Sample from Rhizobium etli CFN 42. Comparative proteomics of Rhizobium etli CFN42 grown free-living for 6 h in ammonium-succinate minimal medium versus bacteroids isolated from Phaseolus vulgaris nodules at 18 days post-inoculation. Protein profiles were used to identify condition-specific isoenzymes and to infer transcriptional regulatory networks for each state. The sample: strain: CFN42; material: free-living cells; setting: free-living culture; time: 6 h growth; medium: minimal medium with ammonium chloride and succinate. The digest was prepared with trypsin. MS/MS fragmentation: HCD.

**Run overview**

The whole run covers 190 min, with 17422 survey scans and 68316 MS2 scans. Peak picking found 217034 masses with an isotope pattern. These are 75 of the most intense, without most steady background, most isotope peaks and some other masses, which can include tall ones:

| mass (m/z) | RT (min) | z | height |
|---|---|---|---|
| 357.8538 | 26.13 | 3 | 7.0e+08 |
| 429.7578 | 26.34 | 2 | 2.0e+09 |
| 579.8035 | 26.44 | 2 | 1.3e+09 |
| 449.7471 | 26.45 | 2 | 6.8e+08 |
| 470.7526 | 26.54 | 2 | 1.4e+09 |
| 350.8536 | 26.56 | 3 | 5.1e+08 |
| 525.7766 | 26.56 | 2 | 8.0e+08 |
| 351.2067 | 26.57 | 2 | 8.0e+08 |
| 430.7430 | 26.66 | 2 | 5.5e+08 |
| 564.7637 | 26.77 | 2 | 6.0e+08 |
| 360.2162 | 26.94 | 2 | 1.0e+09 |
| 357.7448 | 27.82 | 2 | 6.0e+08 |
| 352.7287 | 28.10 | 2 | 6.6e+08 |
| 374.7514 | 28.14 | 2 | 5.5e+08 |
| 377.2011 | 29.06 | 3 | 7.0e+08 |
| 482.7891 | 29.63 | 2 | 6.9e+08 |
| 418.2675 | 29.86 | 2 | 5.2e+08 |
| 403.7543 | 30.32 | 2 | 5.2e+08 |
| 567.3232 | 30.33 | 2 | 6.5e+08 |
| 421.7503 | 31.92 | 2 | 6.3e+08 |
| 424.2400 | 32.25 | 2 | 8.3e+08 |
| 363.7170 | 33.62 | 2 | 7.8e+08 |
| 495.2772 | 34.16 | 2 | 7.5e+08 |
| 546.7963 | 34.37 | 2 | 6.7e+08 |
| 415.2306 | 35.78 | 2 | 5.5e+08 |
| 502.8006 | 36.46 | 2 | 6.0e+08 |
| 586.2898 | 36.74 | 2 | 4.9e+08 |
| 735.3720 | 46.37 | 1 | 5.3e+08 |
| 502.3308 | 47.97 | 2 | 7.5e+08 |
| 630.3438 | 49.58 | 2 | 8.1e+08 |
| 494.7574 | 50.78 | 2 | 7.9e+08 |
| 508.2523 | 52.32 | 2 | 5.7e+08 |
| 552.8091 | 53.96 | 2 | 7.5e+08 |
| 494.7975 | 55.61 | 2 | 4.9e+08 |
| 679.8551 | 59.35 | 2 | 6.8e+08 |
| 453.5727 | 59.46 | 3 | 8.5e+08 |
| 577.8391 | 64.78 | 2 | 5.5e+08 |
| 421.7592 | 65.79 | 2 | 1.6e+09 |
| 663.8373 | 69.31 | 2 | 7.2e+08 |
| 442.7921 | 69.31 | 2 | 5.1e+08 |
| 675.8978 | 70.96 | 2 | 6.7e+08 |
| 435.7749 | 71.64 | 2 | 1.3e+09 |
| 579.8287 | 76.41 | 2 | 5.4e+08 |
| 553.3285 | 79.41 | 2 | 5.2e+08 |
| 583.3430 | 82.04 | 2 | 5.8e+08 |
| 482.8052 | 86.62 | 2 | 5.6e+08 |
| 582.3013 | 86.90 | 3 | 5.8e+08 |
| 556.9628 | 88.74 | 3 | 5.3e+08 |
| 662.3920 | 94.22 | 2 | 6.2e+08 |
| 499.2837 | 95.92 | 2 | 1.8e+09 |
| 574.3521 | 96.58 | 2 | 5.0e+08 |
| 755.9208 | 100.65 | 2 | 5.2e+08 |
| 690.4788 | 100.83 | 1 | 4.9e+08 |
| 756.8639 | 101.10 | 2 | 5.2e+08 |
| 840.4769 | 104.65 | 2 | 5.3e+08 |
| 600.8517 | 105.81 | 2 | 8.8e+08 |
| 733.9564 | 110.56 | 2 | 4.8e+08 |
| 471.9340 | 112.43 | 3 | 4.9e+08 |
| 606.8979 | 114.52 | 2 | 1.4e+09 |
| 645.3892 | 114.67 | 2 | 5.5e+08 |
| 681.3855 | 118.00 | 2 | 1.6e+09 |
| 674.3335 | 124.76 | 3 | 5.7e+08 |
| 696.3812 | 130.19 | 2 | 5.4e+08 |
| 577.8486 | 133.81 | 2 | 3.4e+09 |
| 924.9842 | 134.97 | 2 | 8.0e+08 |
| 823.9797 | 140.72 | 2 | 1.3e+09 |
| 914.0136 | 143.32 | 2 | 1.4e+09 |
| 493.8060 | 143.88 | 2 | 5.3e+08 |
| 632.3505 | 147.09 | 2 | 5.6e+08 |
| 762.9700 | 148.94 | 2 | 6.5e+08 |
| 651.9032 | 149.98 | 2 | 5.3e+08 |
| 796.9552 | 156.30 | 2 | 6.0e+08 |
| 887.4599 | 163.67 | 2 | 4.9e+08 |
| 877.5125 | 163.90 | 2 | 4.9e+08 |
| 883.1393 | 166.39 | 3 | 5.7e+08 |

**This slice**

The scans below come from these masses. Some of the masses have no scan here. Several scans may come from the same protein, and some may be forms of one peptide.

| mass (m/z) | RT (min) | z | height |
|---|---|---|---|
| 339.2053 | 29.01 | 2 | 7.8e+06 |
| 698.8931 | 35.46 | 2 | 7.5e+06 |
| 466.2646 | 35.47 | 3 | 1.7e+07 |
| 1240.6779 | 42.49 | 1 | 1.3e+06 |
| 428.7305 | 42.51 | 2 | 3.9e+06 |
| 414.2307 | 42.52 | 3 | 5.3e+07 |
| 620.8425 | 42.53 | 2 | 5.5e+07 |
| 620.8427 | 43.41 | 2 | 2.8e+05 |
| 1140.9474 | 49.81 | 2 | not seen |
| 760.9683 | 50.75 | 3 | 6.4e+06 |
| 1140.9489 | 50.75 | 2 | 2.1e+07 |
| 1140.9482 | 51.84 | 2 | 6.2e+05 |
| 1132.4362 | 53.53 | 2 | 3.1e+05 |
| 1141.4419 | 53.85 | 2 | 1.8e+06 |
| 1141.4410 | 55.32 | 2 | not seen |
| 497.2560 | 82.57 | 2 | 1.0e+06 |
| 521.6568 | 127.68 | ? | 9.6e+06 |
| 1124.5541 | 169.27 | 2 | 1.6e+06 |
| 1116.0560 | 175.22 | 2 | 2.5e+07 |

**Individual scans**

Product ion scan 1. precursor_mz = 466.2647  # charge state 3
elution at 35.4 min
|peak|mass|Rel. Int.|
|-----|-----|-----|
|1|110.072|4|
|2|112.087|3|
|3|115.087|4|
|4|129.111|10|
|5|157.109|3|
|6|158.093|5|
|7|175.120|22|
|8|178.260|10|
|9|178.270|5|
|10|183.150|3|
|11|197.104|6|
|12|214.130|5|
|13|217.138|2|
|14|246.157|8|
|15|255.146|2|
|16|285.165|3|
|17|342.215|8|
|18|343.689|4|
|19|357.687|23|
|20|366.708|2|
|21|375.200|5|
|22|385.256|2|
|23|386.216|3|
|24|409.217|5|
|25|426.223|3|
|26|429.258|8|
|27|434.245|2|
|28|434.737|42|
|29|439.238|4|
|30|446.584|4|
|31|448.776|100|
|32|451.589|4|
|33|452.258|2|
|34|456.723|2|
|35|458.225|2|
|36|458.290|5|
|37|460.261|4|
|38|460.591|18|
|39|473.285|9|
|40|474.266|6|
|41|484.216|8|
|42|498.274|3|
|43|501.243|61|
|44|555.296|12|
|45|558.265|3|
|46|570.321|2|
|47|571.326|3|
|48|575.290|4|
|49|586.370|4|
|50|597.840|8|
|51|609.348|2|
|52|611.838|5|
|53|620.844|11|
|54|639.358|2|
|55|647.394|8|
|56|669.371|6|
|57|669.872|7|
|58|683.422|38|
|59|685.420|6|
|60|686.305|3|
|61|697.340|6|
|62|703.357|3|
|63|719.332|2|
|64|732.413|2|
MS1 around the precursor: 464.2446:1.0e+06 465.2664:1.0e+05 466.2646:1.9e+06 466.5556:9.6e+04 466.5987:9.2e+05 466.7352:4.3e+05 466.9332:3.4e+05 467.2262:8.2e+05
Putative peptide: RTQDGRPIANLR
Assignment confidence: very strong, 99%
Fragment assignments:
y8^2	448.776
b4	501.243
y6	683.422
b6^2	357.687
y1	175.120
prec-17^3	460.591
b10^2	555.296
y11^2	620.844
y4	473.285
y6^2	342.215
b4-17	484.216
b6-17	697.340
b11^2	611.838
int(GR)	214.130
y1-17	158.093
y5	586.370
prec-18^3	460.261
b3	386.216
b5	558.265
Imm-R-17	112.087
y1-18	157.109
b9^2	498.274
y10^2	570.321

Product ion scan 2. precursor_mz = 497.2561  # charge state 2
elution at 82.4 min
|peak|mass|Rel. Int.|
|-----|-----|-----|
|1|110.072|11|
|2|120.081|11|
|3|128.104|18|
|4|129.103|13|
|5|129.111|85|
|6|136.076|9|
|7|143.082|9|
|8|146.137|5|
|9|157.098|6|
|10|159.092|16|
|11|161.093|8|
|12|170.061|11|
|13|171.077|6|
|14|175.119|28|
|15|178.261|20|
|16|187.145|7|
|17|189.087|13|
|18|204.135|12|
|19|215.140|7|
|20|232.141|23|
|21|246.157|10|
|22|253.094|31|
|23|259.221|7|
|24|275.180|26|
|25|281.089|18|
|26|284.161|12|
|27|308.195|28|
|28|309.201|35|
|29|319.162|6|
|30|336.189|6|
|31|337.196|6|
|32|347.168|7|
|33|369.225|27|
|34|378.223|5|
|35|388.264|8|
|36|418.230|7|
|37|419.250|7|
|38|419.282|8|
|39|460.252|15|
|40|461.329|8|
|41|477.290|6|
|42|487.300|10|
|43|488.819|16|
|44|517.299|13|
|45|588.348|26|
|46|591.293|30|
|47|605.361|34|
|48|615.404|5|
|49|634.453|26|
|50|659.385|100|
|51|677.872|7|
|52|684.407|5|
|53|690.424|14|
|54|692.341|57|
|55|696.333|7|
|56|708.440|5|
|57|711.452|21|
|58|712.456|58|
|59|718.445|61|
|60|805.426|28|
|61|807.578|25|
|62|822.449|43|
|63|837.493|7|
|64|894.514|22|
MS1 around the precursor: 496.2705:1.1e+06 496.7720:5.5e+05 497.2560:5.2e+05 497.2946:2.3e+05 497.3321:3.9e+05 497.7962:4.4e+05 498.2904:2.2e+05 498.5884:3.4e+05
Putative peptide: STLTMLDGR
Assignment confidence: very strong, 99%
Fragment assignments:
y6	692.341
y5	591.293
y1	175.119
y7	805.426
y2	232.141
y4	460.252
b2	189.087
b3-18	284.161
a2	161.093
y3	347.168
b2-18	171.077

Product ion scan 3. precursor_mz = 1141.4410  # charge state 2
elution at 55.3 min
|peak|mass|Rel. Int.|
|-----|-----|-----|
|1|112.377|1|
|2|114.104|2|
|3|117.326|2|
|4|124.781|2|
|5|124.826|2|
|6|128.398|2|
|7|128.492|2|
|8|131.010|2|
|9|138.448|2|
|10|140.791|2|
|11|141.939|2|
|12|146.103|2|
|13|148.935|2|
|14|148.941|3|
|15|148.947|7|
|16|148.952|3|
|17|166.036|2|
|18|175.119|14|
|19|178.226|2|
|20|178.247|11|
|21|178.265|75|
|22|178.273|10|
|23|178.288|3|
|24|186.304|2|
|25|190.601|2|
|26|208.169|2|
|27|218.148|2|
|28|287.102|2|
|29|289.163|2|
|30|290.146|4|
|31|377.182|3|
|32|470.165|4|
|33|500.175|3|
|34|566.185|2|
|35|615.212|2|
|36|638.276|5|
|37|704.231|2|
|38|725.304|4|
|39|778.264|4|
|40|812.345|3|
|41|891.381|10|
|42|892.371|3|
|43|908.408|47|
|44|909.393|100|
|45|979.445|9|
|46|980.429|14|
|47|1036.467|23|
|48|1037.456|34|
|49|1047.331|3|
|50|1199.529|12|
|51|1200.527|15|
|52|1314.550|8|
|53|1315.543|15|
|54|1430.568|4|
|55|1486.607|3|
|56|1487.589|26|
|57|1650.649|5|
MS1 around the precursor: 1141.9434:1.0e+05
Putative peptide: GSSGGGNDYGDDYGAPSSSSSSN(deam)R
Assignment confidence: very strong, 98%
Fragment assignments:
y9	909.393
y11	1037.456
y15	1487.589
y13	1315.543
y10	980.429
y1	175.119
y9-18	891.381
y16	1650.649
y6	638.276
y14	1430.568
y7	725.304
b9-17	778.264
y2	290.146
y8	812.345
y9-17	892.371
y3	377.182
b7-17	500.175
int(GND)	287.102

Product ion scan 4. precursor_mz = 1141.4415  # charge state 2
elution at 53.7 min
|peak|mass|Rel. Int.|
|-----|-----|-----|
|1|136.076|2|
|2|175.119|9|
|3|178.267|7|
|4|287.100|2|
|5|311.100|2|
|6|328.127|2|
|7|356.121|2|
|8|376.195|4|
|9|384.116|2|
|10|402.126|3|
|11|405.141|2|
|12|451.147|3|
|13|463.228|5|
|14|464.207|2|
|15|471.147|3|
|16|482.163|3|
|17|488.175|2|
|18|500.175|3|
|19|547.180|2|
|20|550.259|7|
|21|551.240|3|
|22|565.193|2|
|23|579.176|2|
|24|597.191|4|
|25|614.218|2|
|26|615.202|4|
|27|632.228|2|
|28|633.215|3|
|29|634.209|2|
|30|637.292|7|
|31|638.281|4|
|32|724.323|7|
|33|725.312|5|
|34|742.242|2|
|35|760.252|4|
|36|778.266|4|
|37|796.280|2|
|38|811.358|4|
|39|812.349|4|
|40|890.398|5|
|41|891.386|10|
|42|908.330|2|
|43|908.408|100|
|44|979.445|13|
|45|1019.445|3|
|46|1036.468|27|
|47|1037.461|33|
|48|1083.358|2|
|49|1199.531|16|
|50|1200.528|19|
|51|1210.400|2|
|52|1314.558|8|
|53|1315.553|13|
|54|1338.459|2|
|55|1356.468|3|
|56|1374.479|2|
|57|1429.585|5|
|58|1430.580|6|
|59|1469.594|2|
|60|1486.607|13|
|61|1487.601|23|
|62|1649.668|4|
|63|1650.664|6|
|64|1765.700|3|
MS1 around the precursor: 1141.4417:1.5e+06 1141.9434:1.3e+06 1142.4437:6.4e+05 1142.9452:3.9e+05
Putative peptide: GSSGGGN(deam)DYGDDYGAPSSSSSSNR
Assignment confidence: weak, 55%
Fragment assignments:
y9	908.408
y11	1036.468
y15 13C	1487.601
y12 13C	1200.528
y12	1199.531
y10	979.445
y15	1486.607
y13 13C	1315.553
y9-17	891.386
y1	175.119
y13	1314.558
y6	637.292
y7	724.323
y5	550.259
y16 13C	1650.664
y14 13C	1430.580
y9-18	890.398
y4	463.228
y14	1429.585
b9-18	778.266
b8-18	615.202
y8	811.358
y16	1649.668
y3	376.195
int(GN(deam)DY)	451.147
b15-18	1356.468
y11-17	1019.445
b7-18	500.175
b8	633.215
b5-18	328.127
y15-17	1469.594
int(GGGN(deam))	287.100
b15	1374.479
Imm-Y	136.076
b12	1083.358
b9	796.280

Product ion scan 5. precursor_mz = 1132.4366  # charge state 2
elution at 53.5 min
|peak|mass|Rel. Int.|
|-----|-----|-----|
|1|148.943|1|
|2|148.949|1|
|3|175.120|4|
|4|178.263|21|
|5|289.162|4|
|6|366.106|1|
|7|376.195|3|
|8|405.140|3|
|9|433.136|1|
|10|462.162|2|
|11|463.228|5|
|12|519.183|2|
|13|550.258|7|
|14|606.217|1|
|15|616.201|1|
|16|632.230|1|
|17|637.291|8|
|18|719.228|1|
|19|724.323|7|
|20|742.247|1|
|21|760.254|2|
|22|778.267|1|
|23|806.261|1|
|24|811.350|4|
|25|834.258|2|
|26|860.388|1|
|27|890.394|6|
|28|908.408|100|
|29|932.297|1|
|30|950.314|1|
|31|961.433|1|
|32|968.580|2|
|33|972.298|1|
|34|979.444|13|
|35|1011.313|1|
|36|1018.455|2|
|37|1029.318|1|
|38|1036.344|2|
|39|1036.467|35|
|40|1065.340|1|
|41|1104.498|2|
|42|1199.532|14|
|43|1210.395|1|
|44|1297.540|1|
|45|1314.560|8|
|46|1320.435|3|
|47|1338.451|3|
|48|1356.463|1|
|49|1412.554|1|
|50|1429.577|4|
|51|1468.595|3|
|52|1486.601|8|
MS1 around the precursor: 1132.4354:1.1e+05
Putative peptide: GSSGGGN(-nh3)DYGDDYGAPSSSSSSNR
Assignment confidence: weak, 50%
Fragment assignments:
y9	908.408
y11	1036.467
y12	1199.532
y10	979.444
y13	1314.560
y15	1486.601
y6	637.291
y5	550.258
y7	724.323
y9-18	890.394
y4	463.228
y14	1429.577
y8	811.350
y1	175.120
y2	289.162
y3	376.195
b15-18	1338.451
y15-18	1468.595
b9-18	760.254
y11-18	1018.455
b11-18	932.297
y13-17	1297.540
b11	950.314
int(GN(-nh3)DY)	433.136
y10-18	961.433
b15	1356.463
b9	778.267
b12	1065.340
b13-18	1210.395
y14-17	1412.554

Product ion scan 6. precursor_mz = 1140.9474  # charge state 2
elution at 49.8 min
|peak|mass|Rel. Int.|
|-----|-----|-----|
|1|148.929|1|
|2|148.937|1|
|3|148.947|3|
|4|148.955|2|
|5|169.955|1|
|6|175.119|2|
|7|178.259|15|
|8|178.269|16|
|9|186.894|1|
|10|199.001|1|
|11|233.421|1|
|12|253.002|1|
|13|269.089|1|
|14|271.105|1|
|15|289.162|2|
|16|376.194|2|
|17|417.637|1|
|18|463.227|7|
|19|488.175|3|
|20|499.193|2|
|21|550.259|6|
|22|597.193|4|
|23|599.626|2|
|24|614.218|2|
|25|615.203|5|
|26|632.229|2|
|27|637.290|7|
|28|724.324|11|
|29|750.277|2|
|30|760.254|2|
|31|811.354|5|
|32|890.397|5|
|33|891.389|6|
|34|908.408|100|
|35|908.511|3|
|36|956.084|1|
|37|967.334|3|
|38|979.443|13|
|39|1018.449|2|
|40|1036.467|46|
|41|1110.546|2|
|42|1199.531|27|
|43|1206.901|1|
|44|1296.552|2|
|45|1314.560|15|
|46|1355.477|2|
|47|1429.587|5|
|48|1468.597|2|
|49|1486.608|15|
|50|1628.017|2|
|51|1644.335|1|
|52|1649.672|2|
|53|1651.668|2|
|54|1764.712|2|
Against scan 3, the neutral mass is about 0.99 Da lighter. Recurring here: that scan's y1. Shifted by that mass: that scan's y2 to 289.162, y3 to 376.194, y6 to 637.290, y7 to 724.324, y8 to 811.354.
Putative peptide: GSSGGGNDYGDDYGAPSSSSSSNR
Assignment confidence: very strong, 99%
Fragment assignments:
y9	908.408
y11	1036.467
y12	1199.531
y13	1314.560
y15	1486.608
y10	979.443
y7	724.324
y6	637.290
y4	463.227
y5	550.259
y9-17	891.389
y14	1429.587
b8-17	615.203
y9-18	890.397
y8	811.354
b11	967.334
b8	632.229
b8-18	614.218
y16	1649.672
y3	376.194
y2	289.162
y11-18	1018.449
y17	1764.712
y13-18	1296.552
b7-18	499.193
y1	175.119
b15-18	1355.477
y15-18	1468.597
b4-18	271.105

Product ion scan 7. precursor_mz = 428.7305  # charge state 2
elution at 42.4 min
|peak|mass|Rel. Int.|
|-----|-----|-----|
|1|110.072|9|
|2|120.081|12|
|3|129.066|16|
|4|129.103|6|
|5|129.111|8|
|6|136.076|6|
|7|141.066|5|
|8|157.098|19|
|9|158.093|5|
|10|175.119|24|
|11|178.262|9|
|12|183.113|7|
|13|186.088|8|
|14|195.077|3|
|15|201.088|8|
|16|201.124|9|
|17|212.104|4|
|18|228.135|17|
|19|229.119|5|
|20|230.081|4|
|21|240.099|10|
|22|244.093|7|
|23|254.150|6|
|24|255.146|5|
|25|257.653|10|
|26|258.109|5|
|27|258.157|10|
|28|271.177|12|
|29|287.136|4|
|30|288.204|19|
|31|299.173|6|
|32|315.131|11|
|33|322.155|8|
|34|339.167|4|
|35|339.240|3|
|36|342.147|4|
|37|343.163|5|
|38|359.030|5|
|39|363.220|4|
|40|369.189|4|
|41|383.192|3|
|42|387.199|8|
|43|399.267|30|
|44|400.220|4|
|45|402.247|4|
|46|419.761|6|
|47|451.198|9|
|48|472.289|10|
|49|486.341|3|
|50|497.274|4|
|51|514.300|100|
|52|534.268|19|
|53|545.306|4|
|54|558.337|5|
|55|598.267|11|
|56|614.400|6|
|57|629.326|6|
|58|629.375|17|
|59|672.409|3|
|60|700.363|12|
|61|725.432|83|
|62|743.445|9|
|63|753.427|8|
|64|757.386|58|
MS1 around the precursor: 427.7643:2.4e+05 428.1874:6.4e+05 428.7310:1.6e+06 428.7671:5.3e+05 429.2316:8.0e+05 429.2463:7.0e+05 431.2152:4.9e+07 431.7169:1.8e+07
Putative peptide: VGADPEIR
Assignment confidence: very strong, 99%
Fragment assignments:
y4	514.300
y7	757.386
y1	175.119
b2	157.098
y2	288.204
b3	228.135
int(GA)	129.066
y2-17	271.177
y6	700.363
y4^2	257.653
int(GAD)	244.093
y5	629.326
a2	129.103
b4	343.163
y1-17	158.093
y3-17	400.220
y4-17	497.274

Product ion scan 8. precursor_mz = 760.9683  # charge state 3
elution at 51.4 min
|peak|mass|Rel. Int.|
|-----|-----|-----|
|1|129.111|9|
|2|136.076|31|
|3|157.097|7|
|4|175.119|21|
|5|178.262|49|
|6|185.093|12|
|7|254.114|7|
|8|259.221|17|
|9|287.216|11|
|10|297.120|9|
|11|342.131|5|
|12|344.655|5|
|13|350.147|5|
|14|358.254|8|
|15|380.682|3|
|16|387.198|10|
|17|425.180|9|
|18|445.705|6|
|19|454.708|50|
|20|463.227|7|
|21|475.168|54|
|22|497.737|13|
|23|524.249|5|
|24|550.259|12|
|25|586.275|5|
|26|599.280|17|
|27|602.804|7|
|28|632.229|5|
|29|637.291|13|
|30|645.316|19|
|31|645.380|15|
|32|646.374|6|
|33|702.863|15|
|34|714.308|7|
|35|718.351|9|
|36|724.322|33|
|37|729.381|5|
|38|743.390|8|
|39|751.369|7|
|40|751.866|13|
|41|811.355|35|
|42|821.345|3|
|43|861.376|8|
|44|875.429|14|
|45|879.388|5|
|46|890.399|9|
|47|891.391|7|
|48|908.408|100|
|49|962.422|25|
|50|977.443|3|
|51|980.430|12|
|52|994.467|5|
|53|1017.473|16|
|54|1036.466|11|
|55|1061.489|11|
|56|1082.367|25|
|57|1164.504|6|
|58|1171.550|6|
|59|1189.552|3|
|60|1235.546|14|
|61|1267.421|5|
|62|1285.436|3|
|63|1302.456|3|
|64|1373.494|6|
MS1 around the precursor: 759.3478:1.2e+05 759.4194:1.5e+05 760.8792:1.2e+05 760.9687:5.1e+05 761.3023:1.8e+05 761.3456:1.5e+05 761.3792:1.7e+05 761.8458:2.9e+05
The same neutral mass as scan 6, in a different charge state, but 2 min later. The peaks in common include that scan's y1, y4, y5, y6, y7, y8, y9 and y11.
Putative peptide: GSSGGGNDYGDDYGAPSSSSSSNR
Assignment confidence: strong, 90%
Fragment assignments:
y9	908.408
y9^2	454.708
y8	811.355
y7	724.322
Imm-Y	136.076
b12	1082.367
y10-17	962.422
y1	175.119
y6	637.291
int(PS)	185.093
y5	550.259
y11	1036.466
y9-18	890.399
int(PS-28)	157.097
y4	463.227
b15	1373.494
y9-18^2	445.705
b8	632.229
b14-17	1285.436
b14	1302.456

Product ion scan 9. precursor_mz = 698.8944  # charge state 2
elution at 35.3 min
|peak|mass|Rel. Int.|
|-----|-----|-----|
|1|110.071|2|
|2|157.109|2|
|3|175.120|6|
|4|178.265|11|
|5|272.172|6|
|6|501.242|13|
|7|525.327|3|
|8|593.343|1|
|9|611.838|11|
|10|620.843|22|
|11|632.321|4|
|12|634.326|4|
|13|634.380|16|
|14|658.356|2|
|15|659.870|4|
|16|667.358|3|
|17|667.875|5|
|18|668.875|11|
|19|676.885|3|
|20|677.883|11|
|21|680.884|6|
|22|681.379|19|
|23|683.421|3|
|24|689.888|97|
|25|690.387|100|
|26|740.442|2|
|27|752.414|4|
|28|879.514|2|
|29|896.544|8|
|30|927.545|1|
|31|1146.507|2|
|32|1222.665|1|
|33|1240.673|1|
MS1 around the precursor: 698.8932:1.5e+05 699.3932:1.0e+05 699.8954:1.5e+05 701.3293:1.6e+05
Same neutral mass as scan 1, in a different charge state and at about the same time. The peaks in common include scan 1's b4, b11^2, y1, y6 and y11^2.
Putative peptide: RTQDGRPIANLR
Assignment confidence: strong, 90%
Fragment assignments:
prec-18^2 13C	690.387
prec-18^2	689.888
y11^2	620.843
b4	501.242
b11^2	611.838
y8	896.544
y1	175.120
y6	683.421
y8-17	879.514
y1-18	157.109
b11	1222.665
y11	1240.673

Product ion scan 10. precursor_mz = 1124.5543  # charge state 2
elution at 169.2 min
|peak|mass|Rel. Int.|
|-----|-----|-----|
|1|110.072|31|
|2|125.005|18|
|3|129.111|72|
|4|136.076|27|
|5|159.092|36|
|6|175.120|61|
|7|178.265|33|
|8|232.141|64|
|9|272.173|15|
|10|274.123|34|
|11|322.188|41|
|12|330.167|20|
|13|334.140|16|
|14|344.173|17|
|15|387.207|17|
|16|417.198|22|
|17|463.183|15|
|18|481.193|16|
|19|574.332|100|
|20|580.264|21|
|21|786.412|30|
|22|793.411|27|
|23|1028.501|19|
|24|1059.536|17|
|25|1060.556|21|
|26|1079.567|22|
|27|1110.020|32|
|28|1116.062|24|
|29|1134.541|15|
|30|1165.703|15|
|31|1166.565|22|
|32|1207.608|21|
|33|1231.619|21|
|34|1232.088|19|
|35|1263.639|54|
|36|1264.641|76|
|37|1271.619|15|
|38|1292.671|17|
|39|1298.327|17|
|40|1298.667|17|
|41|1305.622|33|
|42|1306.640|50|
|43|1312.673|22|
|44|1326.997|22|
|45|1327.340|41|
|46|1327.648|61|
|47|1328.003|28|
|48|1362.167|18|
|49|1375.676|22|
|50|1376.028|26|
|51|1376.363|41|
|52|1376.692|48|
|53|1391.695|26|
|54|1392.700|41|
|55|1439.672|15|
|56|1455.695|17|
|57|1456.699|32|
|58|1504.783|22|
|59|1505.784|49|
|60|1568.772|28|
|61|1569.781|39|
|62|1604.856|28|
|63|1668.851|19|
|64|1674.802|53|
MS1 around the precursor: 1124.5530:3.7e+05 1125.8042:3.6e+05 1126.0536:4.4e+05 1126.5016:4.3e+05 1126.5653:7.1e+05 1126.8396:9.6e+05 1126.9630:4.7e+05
Putative peptide: YSTEVVLQGFNSTLTM(ox)LDGR isolated at M+1
Assignment confidence: strong, 90%
Fragment assignments:
y12-64 13C	1264.641
y2	232.141
y1	175.120
y12-64	1263.639
y14-64 13C	1505.784
y13-64 13C	1392.700
y14 13C	1569.781
y13 13C	1456.699
y14	1568.772
Imm-Y	136.076
y13-64	1391.695
y14-64	1504.783
b5	580.264
y13	1455.695
b4	481.193
b3-18	334.140
b4-18	463.183

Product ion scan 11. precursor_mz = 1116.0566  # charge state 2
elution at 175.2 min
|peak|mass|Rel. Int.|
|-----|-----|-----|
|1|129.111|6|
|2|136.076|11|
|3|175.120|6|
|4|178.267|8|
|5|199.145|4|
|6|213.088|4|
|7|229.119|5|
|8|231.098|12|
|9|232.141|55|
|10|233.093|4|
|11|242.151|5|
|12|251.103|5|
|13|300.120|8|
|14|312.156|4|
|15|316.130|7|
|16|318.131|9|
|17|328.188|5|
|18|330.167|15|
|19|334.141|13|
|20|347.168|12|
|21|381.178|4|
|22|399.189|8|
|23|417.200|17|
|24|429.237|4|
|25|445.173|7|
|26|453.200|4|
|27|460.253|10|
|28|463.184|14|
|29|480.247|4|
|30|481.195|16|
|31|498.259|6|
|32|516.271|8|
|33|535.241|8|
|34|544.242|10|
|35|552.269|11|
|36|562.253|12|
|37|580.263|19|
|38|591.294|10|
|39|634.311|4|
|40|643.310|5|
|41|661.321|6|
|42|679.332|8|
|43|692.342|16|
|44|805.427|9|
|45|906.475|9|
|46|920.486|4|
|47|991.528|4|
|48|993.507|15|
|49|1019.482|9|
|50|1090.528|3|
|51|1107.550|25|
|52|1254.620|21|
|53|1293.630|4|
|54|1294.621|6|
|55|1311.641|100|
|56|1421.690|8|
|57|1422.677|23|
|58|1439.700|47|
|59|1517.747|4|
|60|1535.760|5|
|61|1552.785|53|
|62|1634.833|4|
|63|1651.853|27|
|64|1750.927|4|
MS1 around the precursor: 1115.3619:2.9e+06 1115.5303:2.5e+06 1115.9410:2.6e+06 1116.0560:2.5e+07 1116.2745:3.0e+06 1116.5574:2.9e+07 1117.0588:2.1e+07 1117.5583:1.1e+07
Compared with scan 2, the neutral mass is about 1237.60 Da heavier. Recurring here: scan 2's y1, y2, y3, y4, y5, y6 and y7.
Putative peptide: YSTEVVLQGFNSTLTMLDGR
Assignment confidence: very strong, 99%
Fragment assignments:
y12	1311.641
y2	232.141
y14	1552.785
y13	1439.700
y15	1651.853
y10	1107.550
y13-17	1422.677
y11	1254.620
b5	580.263
int(STEV)	417.200
y6	692.342
b4	481.195
int(TEV)	330.167
y9	993.507
b4-18	463.184
b3-18	334.141
y3	347.168
int(TE)	231.098
b5-18	562.253
Imm-Y	136.076
a5	552.269
y4	460.253
y5	591.294
y8	906.475
y7	805.427
int(STE)	318.131
int(STE-18)	300.120
y13-18	1421.690
b6	679.332
y12-17	1294.621
y1	175.120
b6-18	661.321
b2	251.103
int(EVV)	328.188
int(EV)	229.119
y14-17	1535.760
int(LQ)	242.151
y16	1750.927
int(TEV-18)	312.156
a4	453.200
y15-17	1634.833
y12-18	1293.630
int(TEVV)	429.237
b2-18	233.093
int(TE-18)	213.088
int(VV)	199.145
y10-17	1090.528

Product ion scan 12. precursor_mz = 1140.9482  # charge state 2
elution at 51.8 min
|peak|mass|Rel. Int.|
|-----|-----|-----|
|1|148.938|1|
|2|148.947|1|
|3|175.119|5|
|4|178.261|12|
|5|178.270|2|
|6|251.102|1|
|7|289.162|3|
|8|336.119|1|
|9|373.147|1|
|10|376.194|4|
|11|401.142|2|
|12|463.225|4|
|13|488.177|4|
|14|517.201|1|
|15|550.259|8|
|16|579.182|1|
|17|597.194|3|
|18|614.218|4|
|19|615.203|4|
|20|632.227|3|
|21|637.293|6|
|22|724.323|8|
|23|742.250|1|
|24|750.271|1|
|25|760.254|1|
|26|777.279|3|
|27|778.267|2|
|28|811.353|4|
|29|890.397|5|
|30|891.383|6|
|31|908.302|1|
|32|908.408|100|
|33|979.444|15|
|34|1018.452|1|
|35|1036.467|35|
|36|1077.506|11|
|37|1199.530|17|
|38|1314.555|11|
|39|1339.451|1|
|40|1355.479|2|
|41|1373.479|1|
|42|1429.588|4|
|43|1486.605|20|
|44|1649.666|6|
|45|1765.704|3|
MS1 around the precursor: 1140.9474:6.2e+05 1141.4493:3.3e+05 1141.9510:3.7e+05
The same neutral mass as scan 8, in a different charge state and at about the same time. The peaks in common include that scan's y1, y4, y5, y6, y7, y8, y9 and y11.
Putative peptide: GSSGGGNDYGDDYGAPSSSSSSNR
Assignment confidence: very strong, 99%
Fragment assignments:
y9	908.408
y11	1036.467
y15	1486.605
y12	1199.530
y10	979.444
y13	1314.555
y7	724.323
y5	550.259
y9-17	891.383
y16	1649.666
y6	637.293
y1	175.119
y9-18	890.397
y8	811.353
y14	1429.588
y4	463.225
b8-17	615.203
b8-18	614.218
y3	376.194
b9-18	777.279
b8	632.227
y2	289.162
b9-17	778.267
b15-18	1355.479
int(DYG)	336.119
b15	1373.479
y11-18	1018.452
b7	517.201

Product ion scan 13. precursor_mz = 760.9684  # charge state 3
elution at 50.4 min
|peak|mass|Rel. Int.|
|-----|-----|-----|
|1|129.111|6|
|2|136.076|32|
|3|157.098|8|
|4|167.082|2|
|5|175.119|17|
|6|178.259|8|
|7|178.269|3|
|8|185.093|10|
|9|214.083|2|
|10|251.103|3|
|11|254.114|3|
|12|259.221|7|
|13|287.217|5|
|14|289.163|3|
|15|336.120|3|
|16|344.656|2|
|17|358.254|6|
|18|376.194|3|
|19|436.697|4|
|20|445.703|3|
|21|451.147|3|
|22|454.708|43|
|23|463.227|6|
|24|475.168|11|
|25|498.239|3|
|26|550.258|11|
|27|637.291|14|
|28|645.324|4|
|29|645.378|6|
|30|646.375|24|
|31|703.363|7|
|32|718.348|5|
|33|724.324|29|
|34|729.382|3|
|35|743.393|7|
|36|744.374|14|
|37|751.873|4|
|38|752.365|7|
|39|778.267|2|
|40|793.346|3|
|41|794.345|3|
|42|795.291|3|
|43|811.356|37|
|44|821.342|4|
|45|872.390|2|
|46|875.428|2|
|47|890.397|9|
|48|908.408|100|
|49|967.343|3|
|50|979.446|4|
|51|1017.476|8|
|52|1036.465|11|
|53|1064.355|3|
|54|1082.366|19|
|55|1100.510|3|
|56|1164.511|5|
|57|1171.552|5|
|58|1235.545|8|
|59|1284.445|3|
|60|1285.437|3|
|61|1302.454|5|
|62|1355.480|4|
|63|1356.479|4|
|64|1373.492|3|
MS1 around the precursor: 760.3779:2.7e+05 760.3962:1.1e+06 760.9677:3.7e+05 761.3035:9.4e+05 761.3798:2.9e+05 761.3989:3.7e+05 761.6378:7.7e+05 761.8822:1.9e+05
The same precursor as scan 8. Shared peaks include that scan's y4, y5, y6, y7, y8, y9, y9^2 and y11.
Putative peptide: GSSGGGNDYGDDYGAPSSSSSSNR
Assignment confidence: very strong, 99%
Fragment assignments:
y9	908.408
y9^2	454.708
y8	811.356
Imm-Y	136.076
y7	724.324
b12	1082.366
y1	175.119
y6	637.291
y5	550.258
y11	1036.465
int(PS)	185.093
y9-18	890.397
int(PS-28)	157.098
y4	463.227
b14	1302.454
b15-18 13C	1356.479
b15-18	1355.480
y10	979.446
y2	289.163
b14-17	1285.437
b12-18	1064.355
b11	967.343
y9-18^2	445.703
int(DYG)	336.120
b14-18	1284.445
b15	1373.492
y3	376.194
b9	795.291
int(DYGD)	451.147
y8-18	793.346
int(PS-18)	167.082
b3-18	214.083
b9-17	778.267

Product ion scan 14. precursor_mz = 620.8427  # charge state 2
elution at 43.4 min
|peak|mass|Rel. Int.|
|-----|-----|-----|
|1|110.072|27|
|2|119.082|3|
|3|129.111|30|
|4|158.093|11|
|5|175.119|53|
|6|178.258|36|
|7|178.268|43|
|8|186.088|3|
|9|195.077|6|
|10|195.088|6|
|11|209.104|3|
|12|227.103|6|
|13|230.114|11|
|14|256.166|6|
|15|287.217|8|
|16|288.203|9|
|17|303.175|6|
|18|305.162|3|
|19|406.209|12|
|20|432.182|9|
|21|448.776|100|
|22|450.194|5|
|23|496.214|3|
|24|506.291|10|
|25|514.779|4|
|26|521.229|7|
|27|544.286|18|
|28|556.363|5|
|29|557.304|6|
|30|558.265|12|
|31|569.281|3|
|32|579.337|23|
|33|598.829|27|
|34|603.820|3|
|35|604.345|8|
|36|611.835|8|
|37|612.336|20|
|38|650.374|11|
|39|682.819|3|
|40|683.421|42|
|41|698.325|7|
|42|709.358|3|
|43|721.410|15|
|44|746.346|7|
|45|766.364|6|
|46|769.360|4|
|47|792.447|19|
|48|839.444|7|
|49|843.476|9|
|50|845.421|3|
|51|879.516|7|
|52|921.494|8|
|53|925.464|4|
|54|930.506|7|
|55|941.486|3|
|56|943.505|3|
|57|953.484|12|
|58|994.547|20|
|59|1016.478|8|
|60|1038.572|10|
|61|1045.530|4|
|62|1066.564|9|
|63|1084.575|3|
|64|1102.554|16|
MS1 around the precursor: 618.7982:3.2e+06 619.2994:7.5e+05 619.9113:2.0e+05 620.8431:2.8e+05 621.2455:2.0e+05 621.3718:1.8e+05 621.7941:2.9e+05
Against scan 1, the neutral mass is about 156.10 Da lighter. Recurring here: that scan's y1, y6 and y8^2. Moved by the same mass: scan 1's b3 to 230.114 (b2 here).
Putative peptide: TQDGRPIANLR
Assignment confidence: very strong, 99%
Fragment assignments:
y8^2	448.776
y1	175.119
y6	683.421
prec-17^2	612.336
y9-17	994.547
b5	558.265
b9	953.484
b2	230.114
y1-17	158.093
y9^2	506.291
a10	1038.572
y2	288.203
b10	1066.564
prec-18^2	611.835
b8	839.444
y8-17	879.516
int(AN)	186.088

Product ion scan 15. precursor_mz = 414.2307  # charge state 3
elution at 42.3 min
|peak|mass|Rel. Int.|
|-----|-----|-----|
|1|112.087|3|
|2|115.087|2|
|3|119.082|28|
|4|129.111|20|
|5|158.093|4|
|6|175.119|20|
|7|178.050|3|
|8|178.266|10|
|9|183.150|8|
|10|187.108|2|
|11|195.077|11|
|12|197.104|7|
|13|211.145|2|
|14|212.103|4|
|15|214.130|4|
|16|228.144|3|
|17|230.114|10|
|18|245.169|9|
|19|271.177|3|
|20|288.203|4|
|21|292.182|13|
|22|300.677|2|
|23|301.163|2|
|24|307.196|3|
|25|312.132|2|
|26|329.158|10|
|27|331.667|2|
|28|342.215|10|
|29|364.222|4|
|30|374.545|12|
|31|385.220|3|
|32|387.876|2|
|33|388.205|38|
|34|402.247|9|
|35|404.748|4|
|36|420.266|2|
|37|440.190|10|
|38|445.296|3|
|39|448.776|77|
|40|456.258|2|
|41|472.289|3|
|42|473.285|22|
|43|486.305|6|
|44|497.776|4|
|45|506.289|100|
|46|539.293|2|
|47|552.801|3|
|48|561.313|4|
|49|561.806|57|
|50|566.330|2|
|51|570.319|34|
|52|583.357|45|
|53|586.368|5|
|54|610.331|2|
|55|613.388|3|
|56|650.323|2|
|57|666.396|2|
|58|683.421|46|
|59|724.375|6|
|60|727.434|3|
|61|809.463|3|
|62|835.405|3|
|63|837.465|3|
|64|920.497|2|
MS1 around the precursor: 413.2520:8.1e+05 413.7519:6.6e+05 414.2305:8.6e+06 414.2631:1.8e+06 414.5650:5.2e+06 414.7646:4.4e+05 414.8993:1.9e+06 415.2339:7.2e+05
Same neutral mass as scan 14, at another charge. Recurring here: that scan's b2, y1, y2, y6, y8^2 and y9^2.
Putative peptide: TQDGRPIANLR
Assignment confidence: very strong, 99%
Fragment assignments:
y9^2	506.289
y8^2	448.776
y10-17^2	561.806
y6	683.421
y10^2	570.319
y4	473.285
y1	175.119
int(DGR)	329.158
y6^2	342.215
b2	230.114
y3	402.247
int(PI-28)	183.150
y5	586.368
int(GR)	214.130
y1-17	158.093
y2	288.203
y9-17^2	497.776
b2-18	212.103
y10-18^2	561.313
y2-17	271.177
y3-17	385.220
Imm-R-17	112.087
int(PI)	211.145
y7^2	420.266
y6-17	666.396
y4-17	456.258

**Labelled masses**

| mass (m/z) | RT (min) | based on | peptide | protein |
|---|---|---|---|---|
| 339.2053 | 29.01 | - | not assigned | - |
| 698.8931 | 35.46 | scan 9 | RTQDGRPIANLR | ssb |
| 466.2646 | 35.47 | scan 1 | RTQDGRPIANLR | ssb |
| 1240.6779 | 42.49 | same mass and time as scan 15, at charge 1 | TQDGRPIANLR | ssb |
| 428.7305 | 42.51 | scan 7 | VGADPEIR | ssb |
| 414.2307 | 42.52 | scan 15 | TQDGRPIANLR | ssb |
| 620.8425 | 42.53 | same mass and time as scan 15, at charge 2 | TQDGRPIANLR | ssb |
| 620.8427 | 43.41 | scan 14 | TQDGRPIANLR | ssb |
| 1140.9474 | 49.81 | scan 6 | GSSGGGNDYGDDYGAPSSSSSSNR | ssb |
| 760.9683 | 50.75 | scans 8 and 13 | GSSGGGNDYGDDYGAPSSSSSSNR | ssb |
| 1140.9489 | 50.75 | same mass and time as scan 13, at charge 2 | GSSGGGNDYGDDYGAPSSSSSSNR | ssb |
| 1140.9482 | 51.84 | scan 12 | GSSGGGNDYGDDYGAPSSSSSSNR | ssb |
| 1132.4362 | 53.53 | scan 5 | GSSGGGN(-nh3)DYGDDYGAPSSSSSSNR (uncertain) | ssb, if the peptide is right |
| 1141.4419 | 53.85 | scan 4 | GSSGGGN(deam)DYGDDYGAPSSSSSSNR (uncertain) | ssb, if the peptide is right |
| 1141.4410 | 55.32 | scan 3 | GSSGGGNDYGDDYGAPSSSSSSN(deam)R | ssb |
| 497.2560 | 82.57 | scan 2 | STLTMLDGR | ssb |
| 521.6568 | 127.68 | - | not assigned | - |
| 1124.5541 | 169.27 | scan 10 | YSTEVVLQGFNSTLTM(ox)LDGR isolated at M+1 | ssb |
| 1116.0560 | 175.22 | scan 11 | YSTEVVLQGFNSTLTMLDGR | ssb |

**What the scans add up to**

- Scans 1, 2, 3, 6, 7, 8, 9, 10, 11, 12, 13, 14 and 15: 6 peptides of Single-stranded DNA-binding protein (ssb, Q2K8E4). These scans cover residues 14-33, 98-117 and 132-155 of its 171 residues. Scans 4 and 5 may belong here too.